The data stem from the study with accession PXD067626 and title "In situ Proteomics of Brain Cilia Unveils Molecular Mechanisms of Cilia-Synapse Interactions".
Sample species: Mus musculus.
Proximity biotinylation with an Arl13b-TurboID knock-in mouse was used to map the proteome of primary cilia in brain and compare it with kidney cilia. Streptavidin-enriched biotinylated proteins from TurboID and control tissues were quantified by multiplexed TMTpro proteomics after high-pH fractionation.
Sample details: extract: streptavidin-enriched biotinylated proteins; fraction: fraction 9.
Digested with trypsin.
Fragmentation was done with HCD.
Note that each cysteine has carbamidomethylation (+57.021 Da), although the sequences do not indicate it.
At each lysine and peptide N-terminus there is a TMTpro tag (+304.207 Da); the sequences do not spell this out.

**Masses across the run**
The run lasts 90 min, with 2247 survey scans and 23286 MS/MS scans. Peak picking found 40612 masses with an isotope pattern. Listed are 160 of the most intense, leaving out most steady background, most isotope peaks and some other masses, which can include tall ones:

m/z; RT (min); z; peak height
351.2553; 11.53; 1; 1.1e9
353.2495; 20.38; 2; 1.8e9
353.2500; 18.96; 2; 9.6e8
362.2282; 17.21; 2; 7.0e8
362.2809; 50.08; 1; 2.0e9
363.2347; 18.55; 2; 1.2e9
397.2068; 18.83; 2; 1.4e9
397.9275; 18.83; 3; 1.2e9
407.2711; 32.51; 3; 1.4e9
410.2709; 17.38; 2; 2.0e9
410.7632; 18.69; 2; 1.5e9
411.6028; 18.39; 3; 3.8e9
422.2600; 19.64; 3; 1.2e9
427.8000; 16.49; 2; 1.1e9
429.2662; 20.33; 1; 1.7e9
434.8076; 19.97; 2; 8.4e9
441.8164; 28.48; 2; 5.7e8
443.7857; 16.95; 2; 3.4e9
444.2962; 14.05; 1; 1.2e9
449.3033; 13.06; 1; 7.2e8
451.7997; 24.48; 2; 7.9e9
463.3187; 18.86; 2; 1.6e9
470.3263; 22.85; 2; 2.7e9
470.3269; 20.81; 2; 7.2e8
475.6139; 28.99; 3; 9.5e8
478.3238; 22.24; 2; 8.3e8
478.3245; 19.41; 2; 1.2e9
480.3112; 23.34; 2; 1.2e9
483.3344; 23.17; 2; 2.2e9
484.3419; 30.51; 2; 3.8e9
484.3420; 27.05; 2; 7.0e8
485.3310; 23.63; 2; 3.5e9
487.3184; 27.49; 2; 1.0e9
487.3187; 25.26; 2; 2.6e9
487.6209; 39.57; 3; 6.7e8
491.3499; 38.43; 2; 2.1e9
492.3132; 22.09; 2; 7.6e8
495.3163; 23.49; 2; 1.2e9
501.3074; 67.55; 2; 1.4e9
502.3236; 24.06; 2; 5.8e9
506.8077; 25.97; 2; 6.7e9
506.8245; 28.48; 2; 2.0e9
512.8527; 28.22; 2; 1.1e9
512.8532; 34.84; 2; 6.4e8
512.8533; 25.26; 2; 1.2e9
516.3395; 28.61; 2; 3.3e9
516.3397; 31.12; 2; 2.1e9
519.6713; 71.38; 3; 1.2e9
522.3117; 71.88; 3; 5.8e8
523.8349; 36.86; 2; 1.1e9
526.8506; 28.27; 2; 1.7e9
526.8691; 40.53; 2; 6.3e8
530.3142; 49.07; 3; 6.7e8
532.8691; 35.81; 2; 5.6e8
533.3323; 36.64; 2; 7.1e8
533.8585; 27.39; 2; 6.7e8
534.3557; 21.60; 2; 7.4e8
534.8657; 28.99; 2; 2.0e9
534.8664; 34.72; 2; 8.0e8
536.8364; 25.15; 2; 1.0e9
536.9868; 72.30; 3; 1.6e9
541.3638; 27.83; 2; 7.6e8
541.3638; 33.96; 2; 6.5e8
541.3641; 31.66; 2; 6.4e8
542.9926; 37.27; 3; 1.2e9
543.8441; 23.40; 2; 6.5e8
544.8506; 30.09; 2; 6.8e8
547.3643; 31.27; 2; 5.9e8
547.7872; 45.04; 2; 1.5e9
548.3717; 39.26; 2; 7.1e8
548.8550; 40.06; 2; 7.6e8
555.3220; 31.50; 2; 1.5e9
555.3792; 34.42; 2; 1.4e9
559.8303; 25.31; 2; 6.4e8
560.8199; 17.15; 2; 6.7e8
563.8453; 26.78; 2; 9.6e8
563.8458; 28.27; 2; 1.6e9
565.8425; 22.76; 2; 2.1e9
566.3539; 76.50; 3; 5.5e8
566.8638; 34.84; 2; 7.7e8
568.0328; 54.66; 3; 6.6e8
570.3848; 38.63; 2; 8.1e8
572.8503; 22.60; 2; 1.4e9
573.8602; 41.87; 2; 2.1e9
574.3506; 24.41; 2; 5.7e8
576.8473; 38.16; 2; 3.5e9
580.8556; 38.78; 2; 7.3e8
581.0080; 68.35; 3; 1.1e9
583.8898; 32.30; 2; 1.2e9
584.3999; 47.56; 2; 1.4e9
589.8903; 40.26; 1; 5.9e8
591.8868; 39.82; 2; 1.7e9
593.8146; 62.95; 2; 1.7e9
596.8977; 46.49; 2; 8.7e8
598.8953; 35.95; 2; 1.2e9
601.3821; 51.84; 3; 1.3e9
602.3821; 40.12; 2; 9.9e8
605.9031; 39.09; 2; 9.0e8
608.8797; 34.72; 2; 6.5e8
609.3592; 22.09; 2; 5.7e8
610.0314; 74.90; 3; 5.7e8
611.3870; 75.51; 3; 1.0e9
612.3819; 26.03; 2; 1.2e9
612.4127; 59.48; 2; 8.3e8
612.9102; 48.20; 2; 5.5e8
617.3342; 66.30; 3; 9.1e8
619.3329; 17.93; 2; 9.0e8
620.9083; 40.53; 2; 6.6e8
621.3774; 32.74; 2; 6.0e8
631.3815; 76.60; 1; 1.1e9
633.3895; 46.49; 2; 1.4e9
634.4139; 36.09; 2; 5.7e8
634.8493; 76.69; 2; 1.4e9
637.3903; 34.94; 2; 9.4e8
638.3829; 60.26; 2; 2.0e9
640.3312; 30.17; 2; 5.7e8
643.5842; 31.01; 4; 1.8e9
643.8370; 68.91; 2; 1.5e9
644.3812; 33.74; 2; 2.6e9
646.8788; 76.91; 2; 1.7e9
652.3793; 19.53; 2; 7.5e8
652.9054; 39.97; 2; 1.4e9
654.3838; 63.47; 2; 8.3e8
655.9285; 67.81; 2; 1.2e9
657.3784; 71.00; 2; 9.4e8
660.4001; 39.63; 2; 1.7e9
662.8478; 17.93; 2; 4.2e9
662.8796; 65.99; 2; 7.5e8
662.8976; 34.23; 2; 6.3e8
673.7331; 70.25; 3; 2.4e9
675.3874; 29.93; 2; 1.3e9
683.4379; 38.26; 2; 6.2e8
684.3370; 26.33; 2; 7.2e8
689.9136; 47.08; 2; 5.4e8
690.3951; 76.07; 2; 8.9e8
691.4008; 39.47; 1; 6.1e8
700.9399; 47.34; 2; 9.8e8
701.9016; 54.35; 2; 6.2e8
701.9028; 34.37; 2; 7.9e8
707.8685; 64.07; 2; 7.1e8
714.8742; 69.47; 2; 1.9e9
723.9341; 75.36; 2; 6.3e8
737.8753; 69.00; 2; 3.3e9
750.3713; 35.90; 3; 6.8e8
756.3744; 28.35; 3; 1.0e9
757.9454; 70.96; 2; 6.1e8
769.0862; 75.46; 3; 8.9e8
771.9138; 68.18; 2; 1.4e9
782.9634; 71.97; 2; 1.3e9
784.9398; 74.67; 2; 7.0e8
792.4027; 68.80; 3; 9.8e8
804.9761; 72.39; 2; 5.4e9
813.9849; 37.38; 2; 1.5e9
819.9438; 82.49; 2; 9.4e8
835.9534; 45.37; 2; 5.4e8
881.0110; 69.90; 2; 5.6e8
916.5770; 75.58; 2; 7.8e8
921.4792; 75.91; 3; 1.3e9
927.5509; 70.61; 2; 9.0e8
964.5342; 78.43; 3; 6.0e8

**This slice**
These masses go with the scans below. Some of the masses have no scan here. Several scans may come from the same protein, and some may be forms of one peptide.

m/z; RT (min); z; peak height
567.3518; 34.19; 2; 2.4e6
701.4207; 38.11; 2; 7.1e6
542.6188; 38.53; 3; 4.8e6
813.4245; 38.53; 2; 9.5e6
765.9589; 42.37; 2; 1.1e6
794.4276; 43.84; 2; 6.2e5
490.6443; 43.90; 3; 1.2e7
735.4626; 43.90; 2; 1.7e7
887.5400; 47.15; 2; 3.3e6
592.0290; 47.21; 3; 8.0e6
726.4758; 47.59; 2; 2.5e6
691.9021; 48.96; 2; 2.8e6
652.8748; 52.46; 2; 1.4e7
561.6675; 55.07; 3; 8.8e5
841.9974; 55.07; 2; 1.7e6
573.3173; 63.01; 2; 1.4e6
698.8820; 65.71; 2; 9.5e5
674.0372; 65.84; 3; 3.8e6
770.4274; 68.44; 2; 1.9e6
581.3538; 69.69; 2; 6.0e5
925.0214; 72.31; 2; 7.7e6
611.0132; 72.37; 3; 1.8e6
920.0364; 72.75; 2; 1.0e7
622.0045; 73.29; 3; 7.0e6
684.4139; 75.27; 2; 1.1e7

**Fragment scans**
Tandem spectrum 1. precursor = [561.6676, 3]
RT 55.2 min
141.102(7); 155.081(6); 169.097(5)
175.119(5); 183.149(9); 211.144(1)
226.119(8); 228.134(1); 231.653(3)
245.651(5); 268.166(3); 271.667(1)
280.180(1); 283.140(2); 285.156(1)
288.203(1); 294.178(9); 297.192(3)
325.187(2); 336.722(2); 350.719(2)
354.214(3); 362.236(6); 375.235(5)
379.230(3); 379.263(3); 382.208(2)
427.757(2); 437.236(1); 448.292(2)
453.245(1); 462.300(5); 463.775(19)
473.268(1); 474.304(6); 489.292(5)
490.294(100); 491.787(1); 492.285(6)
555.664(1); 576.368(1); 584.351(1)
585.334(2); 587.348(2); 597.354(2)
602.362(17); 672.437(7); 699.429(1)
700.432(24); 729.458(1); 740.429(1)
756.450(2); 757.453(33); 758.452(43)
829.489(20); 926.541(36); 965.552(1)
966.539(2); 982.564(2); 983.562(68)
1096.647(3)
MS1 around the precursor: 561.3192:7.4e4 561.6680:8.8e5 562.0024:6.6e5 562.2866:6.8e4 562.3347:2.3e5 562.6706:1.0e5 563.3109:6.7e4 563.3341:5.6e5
Proposed sequence: GQPLGPAGVQVSLR (confidence 0.99)
From: BOS complex subunit NOMO1 (Nomo1, Q6GQT9)
Interpreted peaks: 141.102 (int(PA-CO)) | 155.081 (int(GP)) | 169.097 (int(PA)) | 175.119 (y1+) | 183.149 (int(PL-CO)) | 211.144 (int(PL)) | 226.119 (int(QP)) | 228.134 (int(VQ)) | 268.166 (int(PLG)) | 283.140 (int(GPAG)) | 285.156 (int(GVQ)) | 288.203 (y2+) | 325.187 (int(PAGV)) | 362.236 (b1+) | 375.235 (y3+) | 453.245 (int(PAGVQ)) | 462.300 (a2+) | 463.775 (y9++) | 473.268 (b2-NH3+) | 474.304 (y4+) | 490.294 (b2+) | 492.285 (y10++) | 555.664 (parent-H2O+++) | 584.351 (y5-H2O+) | 585.334 (y5-NH3+) | 587.348 (b3+) | 597.354 (y12++) | 602.362 (y5+) | 672.437 (a4+) | 700.432 (b4+) | 729.458 (a5+) | 740.429 (b5-NH3+) | 757.453 (b5+) | 758.452 (y7+) | 829.489 (y8+) | 926.541 (y9+) | 966.539 (y10-NH3+) | 982.564 (b8+) | 983.562 (y10+) | 1096.647 (y11+)

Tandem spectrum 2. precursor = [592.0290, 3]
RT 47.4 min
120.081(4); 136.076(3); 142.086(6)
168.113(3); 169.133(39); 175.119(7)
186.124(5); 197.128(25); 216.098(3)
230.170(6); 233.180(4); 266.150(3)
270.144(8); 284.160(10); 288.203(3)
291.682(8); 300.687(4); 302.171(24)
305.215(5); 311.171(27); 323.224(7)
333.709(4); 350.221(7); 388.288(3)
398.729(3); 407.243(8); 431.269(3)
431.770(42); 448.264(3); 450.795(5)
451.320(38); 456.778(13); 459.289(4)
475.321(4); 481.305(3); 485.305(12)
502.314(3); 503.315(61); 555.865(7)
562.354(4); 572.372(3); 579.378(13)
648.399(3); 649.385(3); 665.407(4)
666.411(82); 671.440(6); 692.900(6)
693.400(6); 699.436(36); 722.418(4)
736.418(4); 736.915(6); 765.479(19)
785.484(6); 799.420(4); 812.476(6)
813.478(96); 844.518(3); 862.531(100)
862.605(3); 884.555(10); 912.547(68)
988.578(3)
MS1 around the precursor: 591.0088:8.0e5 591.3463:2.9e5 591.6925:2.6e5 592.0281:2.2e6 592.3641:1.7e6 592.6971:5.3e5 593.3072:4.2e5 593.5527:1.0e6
Proposed sequence: PTPVNVPVSQK (confidence 0.99)
From: Programmed cell death 6-interacting protein (Pdcd6ip, Q9WU78)
Interpreted peaks: 169.133 (int(PV-CO)) | 197.128 (int(PV)) | 216.098 (int(SQ)) | 266.150 (int(PVS-H2O)) | 284.160 (int(PVS)) | 305.215 (intact tag) | 311.171 (int(PVN)) | 333.709 (y3++) | 431.770 (y5++) | 451.320 (y1+) | 475.321 (a2+) | 481.305 (y6++) | 485.305 (b2-H2O+) | 503.315 (b2+) | 562.354 (y2-NH3+) | 572.372 (a3+) | 579.378 (y2+) | 648.399 (y3-H2O+) | 649.385 (y3-NH3+) | 666.411 (y3+) | 671.440 (a4+) | 699.436 (b4+) | 765.479 (y4+) | 785.484 (a5+) | 813.478 (b5+) | 844.518 (y5-H2O+) | 862.531 (y5+) | 884.555 (a6+) | 912.547 (b6+)

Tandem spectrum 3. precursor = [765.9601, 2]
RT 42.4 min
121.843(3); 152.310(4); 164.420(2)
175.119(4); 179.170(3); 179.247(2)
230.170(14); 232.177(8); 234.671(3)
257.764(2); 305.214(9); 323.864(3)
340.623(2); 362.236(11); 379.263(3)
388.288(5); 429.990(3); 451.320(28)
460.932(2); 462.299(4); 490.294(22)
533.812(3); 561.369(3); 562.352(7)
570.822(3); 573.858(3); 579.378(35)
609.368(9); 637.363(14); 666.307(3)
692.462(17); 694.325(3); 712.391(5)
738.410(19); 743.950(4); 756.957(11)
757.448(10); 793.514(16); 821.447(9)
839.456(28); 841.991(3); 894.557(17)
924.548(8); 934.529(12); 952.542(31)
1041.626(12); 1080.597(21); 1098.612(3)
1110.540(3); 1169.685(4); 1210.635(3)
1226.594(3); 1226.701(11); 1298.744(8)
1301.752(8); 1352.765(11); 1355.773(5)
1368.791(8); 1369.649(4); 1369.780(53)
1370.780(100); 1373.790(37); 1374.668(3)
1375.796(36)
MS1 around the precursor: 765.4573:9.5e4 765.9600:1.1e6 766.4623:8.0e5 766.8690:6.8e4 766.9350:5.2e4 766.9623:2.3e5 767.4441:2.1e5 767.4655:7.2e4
Proposed sequence: GQFTTIQK (confidence 0.99)
From: Mitochondrial ribonuclease P catalytic subunit (Prorp, Q8JZY4)
Interpreted peaks: 305.214 (intact tag) | 362.236 (b1+) | 451.320 (y1+) | 462.299 (a2+) | 490.294 (b2+) | 561.369 (y2-H2O+) | 562.352 (y2-NH3+) | 579.378 (y2+) | 609.368 (a3+) | 637.363 (b3+) | 692.462 (y3+) | 738.410 (b4+) | 756.957 (parent-H2O++) | 757.448 (parent-NH3++) | 793.514 (y4+) | 821.447 (b5-H2O+) | 839.456 (b5+) | 894.557 (y5+) | 924.548 (a6+) | 934.529 (b6-H2O+) | 952.542 (b6+) | 1041.626 (y6+) | 1080.597 (b7+) | 1169.685 (y7+)

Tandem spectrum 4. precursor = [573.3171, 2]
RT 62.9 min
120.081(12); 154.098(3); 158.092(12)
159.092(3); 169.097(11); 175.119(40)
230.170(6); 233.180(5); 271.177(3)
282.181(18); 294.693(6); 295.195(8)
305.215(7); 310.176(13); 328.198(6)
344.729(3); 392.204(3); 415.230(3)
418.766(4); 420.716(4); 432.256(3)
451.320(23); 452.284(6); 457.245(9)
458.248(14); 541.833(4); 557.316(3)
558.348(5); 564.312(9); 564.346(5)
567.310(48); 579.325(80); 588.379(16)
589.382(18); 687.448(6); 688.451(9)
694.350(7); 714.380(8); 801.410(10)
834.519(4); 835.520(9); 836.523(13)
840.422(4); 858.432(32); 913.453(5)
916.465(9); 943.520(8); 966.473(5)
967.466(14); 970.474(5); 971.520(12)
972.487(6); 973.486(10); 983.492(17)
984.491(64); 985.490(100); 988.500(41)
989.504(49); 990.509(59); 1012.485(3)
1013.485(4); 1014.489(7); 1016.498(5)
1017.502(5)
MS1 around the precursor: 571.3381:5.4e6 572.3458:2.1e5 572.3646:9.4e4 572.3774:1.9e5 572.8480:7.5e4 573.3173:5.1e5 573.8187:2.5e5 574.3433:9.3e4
Proposed sequence: FDFSGLR (confidence 0.99)
From: Nck-associated protein 1-like (Nckap1l, Q8K1X4)
Interpreted peaks: 120.081 (Imm-F) | 158.092 (y1-NH3+) | 175.119 (y1+) | 271.177 (y2-NH3+) | 305.215 (intact tag) | 328.198 (y3-NH3+) | 415.230 (y4-NH3+) | 432.256 (y4+) | 452.284 (b1+) | 564.312 (parent-H2O++) | 567.310 (b2+) | 579.325 (y5+) | 694.350 (y6+) | 714.380 (b3+) | 801.410 (b4+) | 840.422 (b5-H2O+) | 858.432 (b5+) | 943.520 (a6+) | 971.520 (b6+)

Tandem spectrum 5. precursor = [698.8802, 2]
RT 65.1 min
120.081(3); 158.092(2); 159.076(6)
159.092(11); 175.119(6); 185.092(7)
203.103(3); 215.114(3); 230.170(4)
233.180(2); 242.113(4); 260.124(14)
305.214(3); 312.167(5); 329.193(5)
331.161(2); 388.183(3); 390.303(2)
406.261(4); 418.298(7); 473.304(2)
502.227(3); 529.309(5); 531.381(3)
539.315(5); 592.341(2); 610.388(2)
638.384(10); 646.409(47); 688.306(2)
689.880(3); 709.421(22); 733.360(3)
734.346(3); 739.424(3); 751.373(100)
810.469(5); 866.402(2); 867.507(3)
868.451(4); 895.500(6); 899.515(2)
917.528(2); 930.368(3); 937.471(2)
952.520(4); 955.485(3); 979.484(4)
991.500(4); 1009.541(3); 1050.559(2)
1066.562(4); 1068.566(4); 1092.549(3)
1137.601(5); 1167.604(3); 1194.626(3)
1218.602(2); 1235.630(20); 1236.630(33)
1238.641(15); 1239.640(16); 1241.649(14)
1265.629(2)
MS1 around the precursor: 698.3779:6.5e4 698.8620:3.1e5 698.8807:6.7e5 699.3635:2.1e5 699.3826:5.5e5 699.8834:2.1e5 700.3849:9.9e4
Proposed sequence: TWFESIPGR (confidence 0.90)
From: Mitochondrial ribonuclease P catalytic subunit (Prorp, Q8JZY4)
Interpreted peaks: 120.081 (Imm-F) | 158.092 (y1-NH3+) | 159.092 (Imm-W) | 175.119 (y1+) | 215.114 (y2-NH3+) | 305.214 (intact tag) | 312.167 (y3-NH3+) | 329.193 (y3+) | 406.261 (b1+) | 529.309 (y5+) | 592.341 (b2+) | 689.880 (parent-H2O++) | 868.451 (b4+) | 937.471 (b5-H2O+) | 955.485 (b5+) | 991.500 (y8+) | 1050.559 (b6-H2O+) | 1068.566 (b6+)

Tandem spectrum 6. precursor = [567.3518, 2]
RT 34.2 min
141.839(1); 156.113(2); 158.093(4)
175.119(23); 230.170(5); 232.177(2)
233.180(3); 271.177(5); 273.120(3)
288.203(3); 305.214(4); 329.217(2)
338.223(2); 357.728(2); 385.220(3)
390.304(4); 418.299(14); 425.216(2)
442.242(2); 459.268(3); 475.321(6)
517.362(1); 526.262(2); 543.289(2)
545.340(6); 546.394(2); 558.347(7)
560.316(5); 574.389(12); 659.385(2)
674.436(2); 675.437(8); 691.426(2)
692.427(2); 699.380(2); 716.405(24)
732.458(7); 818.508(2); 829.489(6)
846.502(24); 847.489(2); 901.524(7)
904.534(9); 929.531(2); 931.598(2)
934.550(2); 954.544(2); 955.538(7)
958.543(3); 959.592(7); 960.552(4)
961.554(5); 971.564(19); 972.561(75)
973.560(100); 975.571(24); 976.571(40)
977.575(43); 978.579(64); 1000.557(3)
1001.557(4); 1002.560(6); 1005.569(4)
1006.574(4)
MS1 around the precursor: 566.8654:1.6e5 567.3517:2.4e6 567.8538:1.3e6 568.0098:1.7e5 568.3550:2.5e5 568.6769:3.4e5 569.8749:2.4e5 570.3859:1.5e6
Proposed sequence: LGVTGNIR (confidence 0.99)
From: Protein kinase C delta type (Prkcd, P28867)
Interpreted peaks: 158.093 (y1-NH3+) | 175.119 (y1+) | 271.177 (y2-NH3+) | 273.120 (int(TGN)) | 288.203 (y2+) | 305.214 (intact tag) | 385.220 (y3-NH3+) | 390.304 (a1+) | 418.299 (b1+) | 442.242 (y4-NH3+) | 459.268 (y4+) | 475.321 (b2+) | 543.289 (y5-NH3+) | 546.394 (a3+) | 558.347 (parent-H2O++) | 560.316 (y5+) | 574.389 (b3+) | 659.385 (y6+) | 675.437 (b4+) | 699.380 (y7-NH3+) | 716.405 (y7+) | 732.458 (b5+) | 818.508 (a6+) | 846.502 (b6+) | 959.592 (b7+)

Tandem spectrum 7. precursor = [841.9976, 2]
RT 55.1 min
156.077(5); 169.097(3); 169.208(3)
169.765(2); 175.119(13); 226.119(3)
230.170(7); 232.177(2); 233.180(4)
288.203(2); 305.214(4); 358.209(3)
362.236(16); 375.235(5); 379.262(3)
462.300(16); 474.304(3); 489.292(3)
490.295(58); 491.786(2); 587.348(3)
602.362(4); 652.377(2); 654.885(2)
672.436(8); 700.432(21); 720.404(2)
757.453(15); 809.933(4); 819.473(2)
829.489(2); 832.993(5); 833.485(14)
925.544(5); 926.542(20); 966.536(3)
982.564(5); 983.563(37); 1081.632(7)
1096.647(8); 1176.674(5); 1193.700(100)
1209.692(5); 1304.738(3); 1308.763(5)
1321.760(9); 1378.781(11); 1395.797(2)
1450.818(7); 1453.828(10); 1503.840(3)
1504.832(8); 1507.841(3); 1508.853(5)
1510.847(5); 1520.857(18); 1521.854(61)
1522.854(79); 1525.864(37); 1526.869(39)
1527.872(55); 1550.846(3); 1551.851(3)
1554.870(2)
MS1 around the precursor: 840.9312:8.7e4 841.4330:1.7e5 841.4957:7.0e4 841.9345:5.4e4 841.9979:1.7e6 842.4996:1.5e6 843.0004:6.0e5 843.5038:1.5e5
Same neutral mass as scan 1, in a different charge state and at about the same time. The peaks in common include that scan's y2+, y3+, y4+, y5+, y8+, y9+, y10+ and y11+.
Proposed sequence: GQPLGPAGVQVSLR (confidence 0.99)
From: BOS complex subunit NOMO1 (Nomo1, Q6GQT9)
Interpreted peaks: 169.097 (int(PA)) | 175.119 (y1+) | 226.119 (int(QP)) | 288.203 (y2+) | 305.214 (intact tag) | 358.209 (y3-NH3+) | 362.236 (b1+) | 375.235 (y3+) | 462.300 (a2+) | 474.304 (y4+) | 490.295 (b2+) | 587.348 (b3+) | 602.362 (y5+) | 652.377 (y13-H2O++) | 672.436 (a4+) | 700.432 (b4+) | 757.453 (b5+) | 829.489 (y8+) | 832.993 (parent-H2O++) | 833.485 (parent-NH3++) | 925.544 (b7+) | 926.542 (y9+) | 966.536 (y10-NH3+) | 982.564 (b8+) | 983.563 (y10+) | 1081.632 (b9+) | 1096.647 (y11+) | 1176.674 (y12-NH3+) | 1193.700 (y12+) | 1209.692 (b10+) | 1304.738 (y13-NH3+) | 1308.763 (b11+) | 1321.760 (y13+) | 1395.797 (b12+)

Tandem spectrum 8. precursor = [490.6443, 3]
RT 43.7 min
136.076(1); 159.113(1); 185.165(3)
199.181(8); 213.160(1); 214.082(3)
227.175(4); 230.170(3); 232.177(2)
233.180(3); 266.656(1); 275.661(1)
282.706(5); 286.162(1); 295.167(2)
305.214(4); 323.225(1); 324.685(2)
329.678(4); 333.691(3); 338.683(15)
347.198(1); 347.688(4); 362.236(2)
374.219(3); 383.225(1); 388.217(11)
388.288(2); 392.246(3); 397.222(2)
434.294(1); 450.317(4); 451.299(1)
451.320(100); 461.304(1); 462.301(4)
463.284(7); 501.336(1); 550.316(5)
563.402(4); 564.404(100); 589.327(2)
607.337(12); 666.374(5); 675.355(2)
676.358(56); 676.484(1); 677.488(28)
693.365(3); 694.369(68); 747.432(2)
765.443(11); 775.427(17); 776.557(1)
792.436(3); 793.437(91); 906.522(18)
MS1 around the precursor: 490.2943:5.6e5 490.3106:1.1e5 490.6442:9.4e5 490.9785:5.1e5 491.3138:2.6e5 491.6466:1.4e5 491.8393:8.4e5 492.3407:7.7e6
Proposed sequence: SASGSVILK (confidence 0.99)
From: MAGUK p55 subfamily member 2 (Mpp2, Q9WV34)
Interpreted peaks: 185.165 (int(VI-CO)) | 199.181 (int(IL-CO)) | 213.160 (int(VI)) | 227.175 (int(IL)) | 282.706 (y2++) | 305.214 (intact tag) | 392.246 (b1+) | 434.294 (y1-NH3+) | 451.320 (y1+) | 463.284 (b2+) | 550.316 (b3+) | 564.404 (y2+) | 589.327 (b4-H2O+) | 607.337 (b4+) | 666.374 (a5+) | 676.358 (b5-H2O+) | 677.488 (y3+) | 694.369 (b5+) | 765.443 (a6+) | 775.427 (b6-H2O+) | 776.557 (y4+) | 793.437 (b6+) | 906.522 (b7+)

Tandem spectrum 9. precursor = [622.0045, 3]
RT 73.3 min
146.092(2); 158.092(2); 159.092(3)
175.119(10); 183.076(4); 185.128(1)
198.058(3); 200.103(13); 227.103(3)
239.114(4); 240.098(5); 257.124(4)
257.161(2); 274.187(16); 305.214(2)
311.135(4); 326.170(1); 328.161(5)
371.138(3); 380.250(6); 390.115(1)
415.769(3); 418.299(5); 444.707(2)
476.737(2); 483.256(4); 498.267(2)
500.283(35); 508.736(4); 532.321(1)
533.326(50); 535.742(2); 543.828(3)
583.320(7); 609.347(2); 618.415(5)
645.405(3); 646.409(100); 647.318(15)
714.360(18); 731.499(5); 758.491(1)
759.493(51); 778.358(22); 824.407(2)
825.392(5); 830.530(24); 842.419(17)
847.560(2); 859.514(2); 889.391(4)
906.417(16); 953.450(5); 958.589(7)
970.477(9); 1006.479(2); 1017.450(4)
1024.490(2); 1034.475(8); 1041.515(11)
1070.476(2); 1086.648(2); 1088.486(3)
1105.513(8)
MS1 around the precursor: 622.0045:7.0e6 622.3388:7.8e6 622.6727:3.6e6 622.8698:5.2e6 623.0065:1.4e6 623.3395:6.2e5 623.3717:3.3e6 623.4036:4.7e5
Proposed sequence: LDLIAQQMM[Oxidation]PEVR (confidence 0.99)
From: V-type proton ATPase subunit E 1 (Atp6v1e1, P50518)
Interpreted peaks: 158.092 (y1-NH3+) | 175.119 (y1+) | 185.128 (int(IA)) | 200.103 (int(AQ)) | 227.103 (int(PE)) | 257.124 (int(QQ)) | 257.161 (y2-NH3+) | 274.187 (y2+) | 305.214 (intact tag) | 326.170 (int(PEV)) | 328.161 (int(AQQ)) | 418.299 (b1+) | 444.707 (y7-H2O++) | 483.256 (y4-NH3+) | 500.283 (y4+) | 508.736 (y8-H2O++) | 533.326 (b2+) | 583.320 (y5-CH4SO+) | 618.415 (a3+) | 646.409 (b3+) | 647.318 (y5+) | 714.360 (y6-CH4SO+) | 731.499 (a4+) | 759.493 (b4+) | 778.358 (y6+) | 830.530 (b5+) | 842.419 (y7-CH4SO+) | 889.391 (y7-NH3+) | 906.417 (y7+) | 958.589 (b6+) | 970.477 (y8-CH4SO+) | 1017.450 (y8-NH3+) | 1034.475 (y8+) | 1041.515 (y9-CH4SO+) | 1086.648 (b7+) | 1088.486 (y9-NH3+) | 1105.513 (y9+)

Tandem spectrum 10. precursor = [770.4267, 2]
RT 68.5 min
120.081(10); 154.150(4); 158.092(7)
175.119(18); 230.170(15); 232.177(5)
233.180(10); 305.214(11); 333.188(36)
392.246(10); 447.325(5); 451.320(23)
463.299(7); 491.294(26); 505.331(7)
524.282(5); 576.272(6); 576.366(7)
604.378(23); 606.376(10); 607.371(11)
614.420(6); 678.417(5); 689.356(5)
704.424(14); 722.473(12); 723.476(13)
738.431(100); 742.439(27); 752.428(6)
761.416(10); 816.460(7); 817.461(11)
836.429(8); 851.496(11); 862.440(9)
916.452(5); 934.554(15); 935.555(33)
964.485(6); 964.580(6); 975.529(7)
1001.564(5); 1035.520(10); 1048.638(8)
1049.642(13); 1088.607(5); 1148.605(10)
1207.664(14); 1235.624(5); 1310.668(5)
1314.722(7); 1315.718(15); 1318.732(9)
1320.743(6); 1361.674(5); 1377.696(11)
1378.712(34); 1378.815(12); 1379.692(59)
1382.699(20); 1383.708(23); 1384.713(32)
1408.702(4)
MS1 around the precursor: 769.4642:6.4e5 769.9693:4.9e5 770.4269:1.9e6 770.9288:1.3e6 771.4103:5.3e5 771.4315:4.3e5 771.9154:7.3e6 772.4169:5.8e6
Proposed sequence: SLAQFLGADASR (confidence 0.99)
From: Nck-associated protein 1-like (Nckap1l, Q8K1X4)
Interpreted peaks: 120.081 (Imm-F) | 158.092 (y1-NH3+) | 175.119 (y1+) | 305.214 (intact tag) | 333.188 (y3+) | 392.246 (b1+) | 505.331 (b2+) | 576.272 (y6+) | 576.366 (b3+) | 689.356 (y7+) | 704.424 (b4+) | 761.416 (parent-H2O++) | 836.429 (y8+) | 851.496 (b5+) | 964.485 (y9+) | 964.580 (b6+) | 1035.520 (y10+) | 1148.605 (y11+) | 1207.664 (b9+)

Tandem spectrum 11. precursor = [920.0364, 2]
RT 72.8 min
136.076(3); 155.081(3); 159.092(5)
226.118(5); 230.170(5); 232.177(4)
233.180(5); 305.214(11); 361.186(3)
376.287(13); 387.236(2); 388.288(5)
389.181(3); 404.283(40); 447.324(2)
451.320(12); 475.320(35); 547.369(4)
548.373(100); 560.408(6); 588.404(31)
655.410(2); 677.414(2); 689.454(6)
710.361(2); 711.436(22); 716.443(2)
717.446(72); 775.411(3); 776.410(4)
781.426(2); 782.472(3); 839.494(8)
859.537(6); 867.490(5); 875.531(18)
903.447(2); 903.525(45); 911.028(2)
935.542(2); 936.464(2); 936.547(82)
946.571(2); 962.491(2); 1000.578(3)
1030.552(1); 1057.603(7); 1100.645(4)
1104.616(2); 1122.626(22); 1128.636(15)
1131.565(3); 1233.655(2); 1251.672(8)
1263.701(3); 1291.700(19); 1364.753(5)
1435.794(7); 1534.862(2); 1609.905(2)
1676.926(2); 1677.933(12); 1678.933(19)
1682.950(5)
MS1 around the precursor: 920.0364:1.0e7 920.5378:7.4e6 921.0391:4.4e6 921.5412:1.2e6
Proposed sequence: VAIEWPGAYPK (confidence 0.99)
From: Engulfment and cell motility protein 1 (Elmo1, Q8BPU7)
Interpreted peaks: 136.076 (Imm-Y) | 155.081 (int(PG)) | 159.092 (Imm-W) | 226.118 (int(PGA)) | 305.214 (intact tag) | 376.287 (a1+) | 389.181 (int(PGAY)) | 404.283 (b1+) | 447.324 (a2+) | 451.320 (y1+) | 475.320 (b2+) | 548.373 (y2+) | 560.408 (a3+) | 588.404 (b3+) | 689.454 (a4+) | 711.436 (y3+) | 717.446 (b4+) | 782.472 (y4+) | 839.494 (y5+) | 875.531 (a5+) | 903.525 (b5+) | 911.028 (parent-H2O++) | 936.547 (y6+) | 1000.578 (b6+) | 1057.603 (b7+) | 1100.645 (a8+) | 1122.626 (y7+) | 1128.636 (b8+) | 1233.655 (y8-H2O+) | 1251.672 (y8+) | 1263.701 (a9+) | 1291.700 (b9+) | 1364.753 (y9+) | 1435.794 (y10+)

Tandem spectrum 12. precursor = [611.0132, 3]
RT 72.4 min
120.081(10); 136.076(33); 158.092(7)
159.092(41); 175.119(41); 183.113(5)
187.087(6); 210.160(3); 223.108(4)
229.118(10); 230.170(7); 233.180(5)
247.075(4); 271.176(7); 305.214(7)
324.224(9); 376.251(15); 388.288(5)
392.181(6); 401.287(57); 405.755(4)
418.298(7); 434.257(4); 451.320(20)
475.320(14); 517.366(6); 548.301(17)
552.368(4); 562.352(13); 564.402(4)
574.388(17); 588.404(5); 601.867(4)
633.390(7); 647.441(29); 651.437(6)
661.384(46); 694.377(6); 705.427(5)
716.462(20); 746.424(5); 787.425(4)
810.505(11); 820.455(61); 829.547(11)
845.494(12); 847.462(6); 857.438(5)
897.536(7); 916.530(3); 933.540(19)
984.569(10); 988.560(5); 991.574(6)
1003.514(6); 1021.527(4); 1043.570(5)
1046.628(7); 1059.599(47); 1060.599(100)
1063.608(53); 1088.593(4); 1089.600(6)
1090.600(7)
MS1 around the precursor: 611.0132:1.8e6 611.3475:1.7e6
Proposed sequence: ENLWSSYLT[Dehydrated]K (confidence 0.80)
From: Solute carrier family 12 member 5 (Slc12a5, Q91V14), if the peptide is right
Interpreted peaks: 136.076 (Imm-Y) | 159.092 (Imm-W) | 305.214 (intact tag) | 324.224 (y3++) | 405.755 (y4++) | 434.257 (b1+) | 451.320 (y1+) | 548.301 (b2+) | 633.390 (a3+) | 647.441 (y3+) | 661.384 (b3+) | 810.505 (y4+) | 847.462 (b4+) | 897.536 (y5+) | 984.569 (y6+) | 1003.514 (b6-H2O+) | 1021.527 (b6+)

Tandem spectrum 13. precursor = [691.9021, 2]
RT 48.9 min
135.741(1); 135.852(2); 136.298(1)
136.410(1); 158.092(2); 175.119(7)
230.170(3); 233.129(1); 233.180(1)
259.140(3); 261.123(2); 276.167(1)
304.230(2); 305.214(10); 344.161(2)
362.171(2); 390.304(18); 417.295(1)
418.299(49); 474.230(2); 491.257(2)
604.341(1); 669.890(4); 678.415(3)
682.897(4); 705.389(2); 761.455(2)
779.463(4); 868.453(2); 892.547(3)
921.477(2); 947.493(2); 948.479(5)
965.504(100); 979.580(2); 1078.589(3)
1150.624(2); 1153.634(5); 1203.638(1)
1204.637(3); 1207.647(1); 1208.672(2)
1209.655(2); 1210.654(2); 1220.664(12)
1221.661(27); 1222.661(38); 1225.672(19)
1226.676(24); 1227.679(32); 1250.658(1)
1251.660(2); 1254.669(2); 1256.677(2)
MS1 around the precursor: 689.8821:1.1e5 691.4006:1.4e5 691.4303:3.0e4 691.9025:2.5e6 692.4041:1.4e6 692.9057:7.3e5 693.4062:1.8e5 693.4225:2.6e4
Proposed sequence: IPYTLSQTR (confidence 0.99)
From: P2Y purinoceptor 12 (P2ry12, Q9CPV9)
Interpreted peaks: 158.092 (y1-NH3+) | 175.119 (y1+) | 233.129 (int(PY-CO)) | 259.140 (y2-NH3+) | 261.123 (int(PY)) | 276.167 (y2+) | 305.214 (intact tag) | 344.161 (int(PYT-H2O)) | 362.171 (int(PYT)) | 390.304 (a1+) | 418.299 (b1+) | 474.230 (y4-NH3+) | 491.257 (y4+) | 604.341 (y5+) | 678.415 (b3+) | 682.897 (parent-H2O++) | 705.389 (y6+) | 761.455 (b4-H2O+) | 779.463 (b4+) | 868.453 (y7+) | 892.547 (b5+) | 947.493 (y8-H2O+) | 948.479 (y8-NH3+) | 965.504 (y8+) | 979.580 (b6+)

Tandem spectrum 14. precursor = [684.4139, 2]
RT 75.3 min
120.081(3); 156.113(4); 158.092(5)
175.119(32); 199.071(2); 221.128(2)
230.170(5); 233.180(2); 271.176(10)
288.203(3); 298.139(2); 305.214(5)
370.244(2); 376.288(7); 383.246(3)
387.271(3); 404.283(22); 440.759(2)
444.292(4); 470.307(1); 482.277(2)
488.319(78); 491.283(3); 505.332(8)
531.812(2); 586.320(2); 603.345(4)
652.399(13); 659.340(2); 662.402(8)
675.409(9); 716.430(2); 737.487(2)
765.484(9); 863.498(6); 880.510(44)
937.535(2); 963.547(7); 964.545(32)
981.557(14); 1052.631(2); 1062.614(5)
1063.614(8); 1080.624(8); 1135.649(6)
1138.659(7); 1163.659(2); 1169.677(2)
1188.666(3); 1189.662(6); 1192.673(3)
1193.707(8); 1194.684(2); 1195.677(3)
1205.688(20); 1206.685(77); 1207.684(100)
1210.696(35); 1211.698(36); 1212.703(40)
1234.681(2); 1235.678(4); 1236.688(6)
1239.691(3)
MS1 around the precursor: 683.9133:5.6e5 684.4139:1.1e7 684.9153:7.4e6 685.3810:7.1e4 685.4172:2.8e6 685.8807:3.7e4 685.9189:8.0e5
Proposed sequence: VTFIDTVLR (confidence 0.99)
From: Autophagy-related protein 2 homolog B (Atg2b, Q80XK6)
Interpreted peaks: 120.081 (Imm-F) | 158.092 (y1-NH3+) | 175.119 (y1+) | 271.176 (y2-NH3+) | 288.203 (y2+) | 305.214 (intact tag) | 370.244 (y3-NH3+) | 376.288 (a1+) | 387.271 (y3+) | 404.283 (b1+) | 470.307 (y4-H2O+) | 488.319 (y4+) | 505.332 (b2+) | 586.320 (y5-NH3+) | 603.345 (y5+) | 652.399 (b3+) | 675.409 (parent-H2O++) | 716.430 (y6+) | 737.487 (a4+) | 765.484 (b4+) | 863.498 (y7+) | 880.510 (b5+) | 963.547 (b6-H2O+) | 964.545 (y8+) | 981.557 (b6+) | 1052.631 (a7+) | 1062.614 (b7-H2O+) | 1080.624 (b7+) | 1193.707 (b8+)

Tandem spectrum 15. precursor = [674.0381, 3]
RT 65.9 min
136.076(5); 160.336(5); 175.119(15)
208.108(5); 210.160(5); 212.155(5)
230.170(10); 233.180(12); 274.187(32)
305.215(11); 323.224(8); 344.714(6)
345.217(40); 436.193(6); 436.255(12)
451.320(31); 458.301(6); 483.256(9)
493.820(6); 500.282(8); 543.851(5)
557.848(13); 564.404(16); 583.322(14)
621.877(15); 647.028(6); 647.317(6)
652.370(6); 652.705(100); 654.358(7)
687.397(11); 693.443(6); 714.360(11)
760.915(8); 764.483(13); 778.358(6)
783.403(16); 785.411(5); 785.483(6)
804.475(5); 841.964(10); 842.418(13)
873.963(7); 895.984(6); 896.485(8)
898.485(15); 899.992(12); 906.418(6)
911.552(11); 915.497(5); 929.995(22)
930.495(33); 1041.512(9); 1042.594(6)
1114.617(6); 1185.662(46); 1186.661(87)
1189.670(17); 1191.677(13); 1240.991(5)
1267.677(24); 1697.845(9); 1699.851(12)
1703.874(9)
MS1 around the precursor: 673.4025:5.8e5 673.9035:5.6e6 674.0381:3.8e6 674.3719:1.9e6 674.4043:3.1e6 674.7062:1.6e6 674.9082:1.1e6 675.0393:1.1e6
Against scan 9, this peptide measures about 156.10 Da heavier. The peaks in common include scan 9's y1+, y2+, y4+, y5+, y6+ and y7+.
Proposed sequence: RLDLIAQQMM[Oxidation]PEVR (confidence 0.98)
From: V-type proton ATPase subunit E 1 (Atp6v1e1, P50518)
Interpreted peaks: 175.119 (y1+) | 274.187 (y2+) | 305.215 (intact tag) | 345.217 (b3++) | 458.301 (b5++) | 483.256 (y4-NH3+) | 493.820 (b6++) | 500.282 (y4+) | 557.848 (b7++) | 583.322 (y5-CH4SO+) | 621.877 (b8++) | 647.317 (y5+) | 652.705 (parent-CH4SO+++) | 687.397 (b9++) | 714.360 (y6-CH4SO+) | 760.915 (b10++) | 778.358 (y6+) | 785.483 (b4-NH3+) | 842.418 (y7-CH4SO+) | 873.963 (b12++) | 906.418 (y7+) | 1041.512 (y9-CH4SO+) | 1267.677 (y11-CH4SO+)

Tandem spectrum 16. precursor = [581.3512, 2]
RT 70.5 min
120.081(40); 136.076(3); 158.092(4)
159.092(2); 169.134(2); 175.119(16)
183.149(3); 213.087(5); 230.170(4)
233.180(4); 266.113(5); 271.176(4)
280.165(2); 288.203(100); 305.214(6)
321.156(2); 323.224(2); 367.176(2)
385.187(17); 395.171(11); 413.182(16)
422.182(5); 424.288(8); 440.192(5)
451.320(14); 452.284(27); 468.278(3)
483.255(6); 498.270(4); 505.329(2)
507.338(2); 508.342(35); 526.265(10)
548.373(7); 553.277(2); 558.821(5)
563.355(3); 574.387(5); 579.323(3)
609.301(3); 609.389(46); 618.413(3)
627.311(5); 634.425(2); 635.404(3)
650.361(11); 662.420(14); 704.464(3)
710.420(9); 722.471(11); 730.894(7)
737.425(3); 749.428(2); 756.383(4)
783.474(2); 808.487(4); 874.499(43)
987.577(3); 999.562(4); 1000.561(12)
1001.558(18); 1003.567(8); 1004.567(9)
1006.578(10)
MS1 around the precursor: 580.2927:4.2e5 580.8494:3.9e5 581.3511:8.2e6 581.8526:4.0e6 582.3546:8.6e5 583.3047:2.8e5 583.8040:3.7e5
Proposed sequence: FPIPDLR (confidence 0.60); alternatively FPLPDIR (confidence 0.10)
From: Autophagy-related protein 2 homolog B (Atg2b, Q80XK6) (or a close relative), if the peptide is right
Interpreted peaks, taking the likeliest candidate: 120.081 (Imm-F) | 158.092 (y1-NH3+) | 175.119 (y1+) | 213.087 (int(PD)) | 271.176 (y2-NH3+) | 288.203 (y2+) | 305.214 (intact tag) | 424.288 (a1+) | 452.284 (b1+) | 483.255 (y4-NH3+) | 634.425 (a3+) | 662.420 (b3+) | 710.420 (y6+) | 874.499 (b5+) | 987.577 (b6+)

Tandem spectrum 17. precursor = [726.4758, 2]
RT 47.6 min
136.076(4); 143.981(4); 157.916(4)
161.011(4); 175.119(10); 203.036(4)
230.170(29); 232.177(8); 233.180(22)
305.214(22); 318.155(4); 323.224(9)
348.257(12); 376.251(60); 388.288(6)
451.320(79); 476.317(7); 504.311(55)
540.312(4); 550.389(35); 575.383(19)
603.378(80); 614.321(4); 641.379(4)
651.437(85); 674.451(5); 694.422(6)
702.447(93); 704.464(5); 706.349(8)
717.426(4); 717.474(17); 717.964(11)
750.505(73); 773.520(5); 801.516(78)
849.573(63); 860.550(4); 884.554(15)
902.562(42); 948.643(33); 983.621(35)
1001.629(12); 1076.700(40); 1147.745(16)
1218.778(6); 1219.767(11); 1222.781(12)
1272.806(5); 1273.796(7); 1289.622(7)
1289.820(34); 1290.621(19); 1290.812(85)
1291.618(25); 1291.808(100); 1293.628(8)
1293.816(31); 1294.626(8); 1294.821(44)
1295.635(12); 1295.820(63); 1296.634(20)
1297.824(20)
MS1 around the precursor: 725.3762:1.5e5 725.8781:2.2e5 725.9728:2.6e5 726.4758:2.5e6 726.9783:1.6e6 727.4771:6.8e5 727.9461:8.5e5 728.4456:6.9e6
Proposed sequence: AQVVVTVK (confidence 0.99)
From: Protocadherin 1 (Pcdh1, F7BJK1)
Interpreted peaks: 305.214 (intact tag) | 348.257 (a1+) | 376.251 (b1+) | 451.320 (y1+) | 476.317 (a2+) | 504.311 (b2+) | 550.389 (y2+) | 575.383 (a3+) | 603.378 (b3+) | 651.437 (y3+) | 674.451 (a4+) | 702.447 (b4+) | 717.474 (parent-H2O++) | 717.964 (parent-NH3++) | 750.505 (y4+) | 773.520 (a5+) | 801.516 (b5+) | 849.573 (y5+) | 884.554 (b6-H2O+) | 902.562 (b6+) | 948.643 (y6+) | 983.621 (b7-H2O+) | 1001.629 (b7+) | 1076.700 (y7+)

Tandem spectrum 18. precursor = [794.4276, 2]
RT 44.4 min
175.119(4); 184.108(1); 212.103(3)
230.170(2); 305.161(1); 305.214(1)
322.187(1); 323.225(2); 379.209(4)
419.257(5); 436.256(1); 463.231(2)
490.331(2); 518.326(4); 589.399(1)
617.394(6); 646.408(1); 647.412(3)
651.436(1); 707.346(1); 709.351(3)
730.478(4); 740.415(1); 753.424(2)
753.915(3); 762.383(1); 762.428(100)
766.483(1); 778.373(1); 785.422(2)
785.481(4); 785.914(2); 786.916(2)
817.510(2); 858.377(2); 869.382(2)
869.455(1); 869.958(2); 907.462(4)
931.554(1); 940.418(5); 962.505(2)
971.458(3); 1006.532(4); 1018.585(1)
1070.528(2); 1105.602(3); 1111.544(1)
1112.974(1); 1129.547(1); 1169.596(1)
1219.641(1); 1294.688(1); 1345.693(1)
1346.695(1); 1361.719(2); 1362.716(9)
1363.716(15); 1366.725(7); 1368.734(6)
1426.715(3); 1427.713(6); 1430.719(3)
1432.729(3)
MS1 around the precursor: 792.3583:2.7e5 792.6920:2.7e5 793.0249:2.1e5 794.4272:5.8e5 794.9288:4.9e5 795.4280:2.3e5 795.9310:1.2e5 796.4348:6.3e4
Proposed sequence: NVVLSGGSTM[Oxidation]FR (confidence 0.99)
From: Actin-related protein 3B (Actr3b, Q641P0)
Interpreted peaks: 175.119 (y1+) | 305.161 (y2-NH3+) | 305.214 (intact tag) | 322.187 (y2+) | 419.257 (b1+) | 490.331 (a2+) | 518.326 (b2+) | 589.399 (a3+) | 617.394 (b3+) | 707.346 (y7-CH4SO+) | 730.478 (b4+) | 762.428 (parent-CH4SO++) | 785.422 (parent-H2O++) | 785.914 (parent-NH3++) | 817.510 (b5+) | 858.377 (y8+) | 907.462 (y9-CH4SO+) | 931.554 (b7+) | 971.458 (y9+) | 1006.532 (y10-CH4SO+) | 1018.585 (b8+) | 1070.528 (y10+) | 1105.602 (y11-CH4SO+) | 1169.596 (y11+)

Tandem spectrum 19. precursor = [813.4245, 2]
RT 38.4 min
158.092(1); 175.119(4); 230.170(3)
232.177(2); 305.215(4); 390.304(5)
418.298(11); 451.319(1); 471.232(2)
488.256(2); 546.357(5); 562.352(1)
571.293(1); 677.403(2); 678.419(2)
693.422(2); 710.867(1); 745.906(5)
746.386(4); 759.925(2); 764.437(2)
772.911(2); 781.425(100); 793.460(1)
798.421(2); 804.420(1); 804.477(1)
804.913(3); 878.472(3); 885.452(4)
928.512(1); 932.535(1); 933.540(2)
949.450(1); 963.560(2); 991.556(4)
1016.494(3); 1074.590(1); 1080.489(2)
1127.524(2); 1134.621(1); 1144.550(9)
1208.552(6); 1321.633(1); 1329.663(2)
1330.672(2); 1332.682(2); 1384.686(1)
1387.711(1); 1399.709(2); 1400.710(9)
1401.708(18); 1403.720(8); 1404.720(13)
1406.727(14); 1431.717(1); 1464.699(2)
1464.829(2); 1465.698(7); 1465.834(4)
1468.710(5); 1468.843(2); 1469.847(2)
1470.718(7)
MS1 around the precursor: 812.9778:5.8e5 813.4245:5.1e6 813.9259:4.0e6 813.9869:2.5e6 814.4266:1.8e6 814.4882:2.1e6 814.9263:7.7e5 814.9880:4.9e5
Proposed sequence: IQMSNLM[Oxidation]NQAR (confidence 0.99)
From: V-type proton ATPase subunit E 1 (Atp6v1e1, P50518)
Interpreted peaks: 158.092 (y1-NH3+) | 175.119 (y1+) | 305.215 (intact tag) | 390.304 (a1+) | 418.298 (b1+) | 471.232 (y4-NH3+) | 488.256 (y4+) | 546.357 (b2+) | 571.293 (y5-CH4SO+) | 677.403 (b3+) | 781.425 (parent-CH4SO++) | 798.421 (y7-CH4SO+) | 804.420 (parent-H2O++) | 804.913 (parent-NH3++) | 878.472 (b5+) | 885.452 (y8-CH4SO+) | 949.450 (y8+) | 963.560 (a6+) | 991.556 (b6+) | 1016.494 (y9-CH4SO+) | 1074.590 (b7-CH4SO+) | 1080.489 (y9+) | 1144.550 (y10-CH4SO+) | 1208.552 (y10+)

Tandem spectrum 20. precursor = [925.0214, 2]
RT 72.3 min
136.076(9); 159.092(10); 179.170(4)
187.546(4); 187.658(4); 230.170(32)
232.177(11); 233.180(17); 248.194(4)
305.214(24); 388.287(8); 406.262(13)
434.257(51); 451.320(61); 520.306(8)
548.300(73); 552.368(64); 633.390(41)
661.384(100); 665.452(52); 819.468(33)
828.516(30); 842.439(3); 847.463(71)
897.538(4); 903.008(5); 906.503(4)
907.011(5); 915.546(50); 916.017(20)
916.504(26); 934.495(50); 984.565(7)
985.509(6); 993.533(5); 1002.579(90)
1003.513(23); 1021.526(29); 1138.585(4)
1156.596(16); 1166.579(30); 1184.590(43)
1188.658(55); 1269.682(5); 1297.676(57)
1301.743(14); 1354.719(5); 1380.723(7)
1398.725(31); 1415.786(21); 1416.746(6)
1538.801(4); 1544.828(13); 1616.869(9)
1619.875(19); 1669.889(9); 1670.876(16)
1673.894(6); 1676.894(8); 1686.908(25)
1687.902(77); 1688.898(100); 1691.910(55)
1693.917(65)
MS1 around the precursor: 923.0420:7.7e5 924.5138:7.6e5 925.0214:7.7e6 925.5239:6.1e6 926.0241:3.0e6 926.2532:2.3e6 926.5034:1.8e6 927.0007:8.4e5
Proposed sequence: ENLWSSYLTK (confidence 0.99)
From: Solute carrier family 12 member 5 (Slc12a5, Q91V14)
Interpreted peaks: 136.076 (Imm-Y) | 159.092 (Imm-W) | 305.214 (intact tag) | 406.262 (a1+) | 434.257 (b1+) | 451.320 (y1+) | 520.306 (a2+) | 548.300 (b2+) | 552.368 (y2+) | 633.390 (a3+) | 661.384 (b3+) | 665.452 (y3+) | 819.468 (a4+) | 828.516 (y4+) | 847.463 (b4+) | 897.538 (y5-H2O+) | 906.503 (a5+) | 915.546 (y5+) | 916.017 (parent-H2O++) | 916.504 (parent-NH3++) | 934.495 (b5+) | 984.565 (y6-H2O+) | 993.533 (a6+) | 1002.579 (y6+) | 1003.513 (b6-H2O+) | 1021.526 (b6+) | 1156.596 (a7+) | 1166.579 (b7-H2O+) | 1184.590 (b7+) | 1188.658 (y7+) | 1269.682 (a8+) | 1297.676 (b8+) | 1301.743 (y8+) | 1380.723 (b9-H2O+) | 1398.725 (b9+) | 1415.786 (y9+)

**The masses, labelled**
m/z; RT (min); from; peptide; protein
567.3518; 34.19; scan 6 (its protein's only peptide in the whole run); LGVTGNIR; Prkcd (rests on one peptide)
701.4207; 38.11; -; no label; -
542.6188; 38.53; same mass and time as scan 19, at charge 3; IQMSNLM[Oxidation]NQAR; Atp6v1e1
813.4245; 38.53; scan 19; IQMSNLM[Oxidation]NQAR; Atp6v1e1
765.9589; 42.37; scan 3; GQFTTIQK; Prorp
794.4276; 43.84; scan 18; NVVLSGGSTM[Oxidation]FR; Actr3b
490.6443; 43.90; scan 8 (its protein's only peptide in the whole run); SASGSVILK; Mpp2 (rests on one peptide)
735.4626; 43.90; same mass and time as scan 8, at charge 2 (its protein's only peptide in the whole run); SASGSVILK; Mpp2 (rests on one peptide)
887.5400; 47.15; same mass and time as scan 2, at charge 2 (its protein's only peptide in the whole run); PTPVNVPVSQK; Pdcd6ip (rests on one peptide)
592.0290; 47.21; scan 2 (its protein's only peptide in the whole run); PTPVNVPVSQK; Pdcd6ip (rests on one peptide)
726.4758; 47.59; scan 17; AQVVVTVK; Pcdh1
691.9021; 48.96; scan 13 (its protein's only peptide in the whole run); IPYTLSQTR; P2ry12 (rests on one peptide)
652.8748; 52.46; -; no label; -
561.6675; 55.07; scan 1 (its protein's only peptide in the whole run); GQPLGPAGVQVSLR; Nomo1 (rests on one peptide)
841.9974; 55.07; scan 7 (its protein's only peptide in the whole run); GQPLGPAGVQVSLR; Nomo1 (rests on one peptide)
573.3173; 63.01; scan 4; FDFSGLR; Nckap1l
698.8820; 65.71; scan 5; TWFESIPGR; Prorp
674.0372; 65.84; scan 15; RLDLIAQQMM[Oxidation]PEVR; Atp6v1e1
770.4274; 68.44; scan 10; SLAQFLGADASR; Nckap1l
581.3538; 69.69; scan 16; FPIPDLR (uncertain); Atg2b (or a close relative), if the peptide is right
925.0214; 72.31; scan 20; ENLWSSYLTK; Slc12a5
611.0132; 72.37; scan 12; ENLWSSYLT[Dehydrated]K (uncertain); Slc12a5, if the peptide is right
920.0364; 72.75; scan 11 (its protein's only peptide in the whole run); VAIEWPGAYPK; Elmo1 (rests on one peptide)
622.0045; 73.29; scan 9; LDLIAQQMM[Oxidation]PEVR; Atp6v1e1
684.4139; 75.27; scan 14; VTFIDTVLR; Atg2b

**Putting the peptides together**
- Scans 3 and 5: 2 peptides of Mitochondrial ribonuclease P catalytic subunit (Prorp, Q8JZY4). These scans cover residues 322-330 and 334-341 of its 584 residues.
- Scans 4 and 10: 2 peptides of Nck-associated protein 1-like (Nckap1l, Q8K1X4). These scans cover residues 480-486 and 753-764 of its 1134 residues.
- Scans 9, 15 and 19: 3 peptides of V-type proton ATPase subunit E 1 (Atp6v1e1, P50518). These scans cover residues 70-80 and 199-212 of its 226 residues.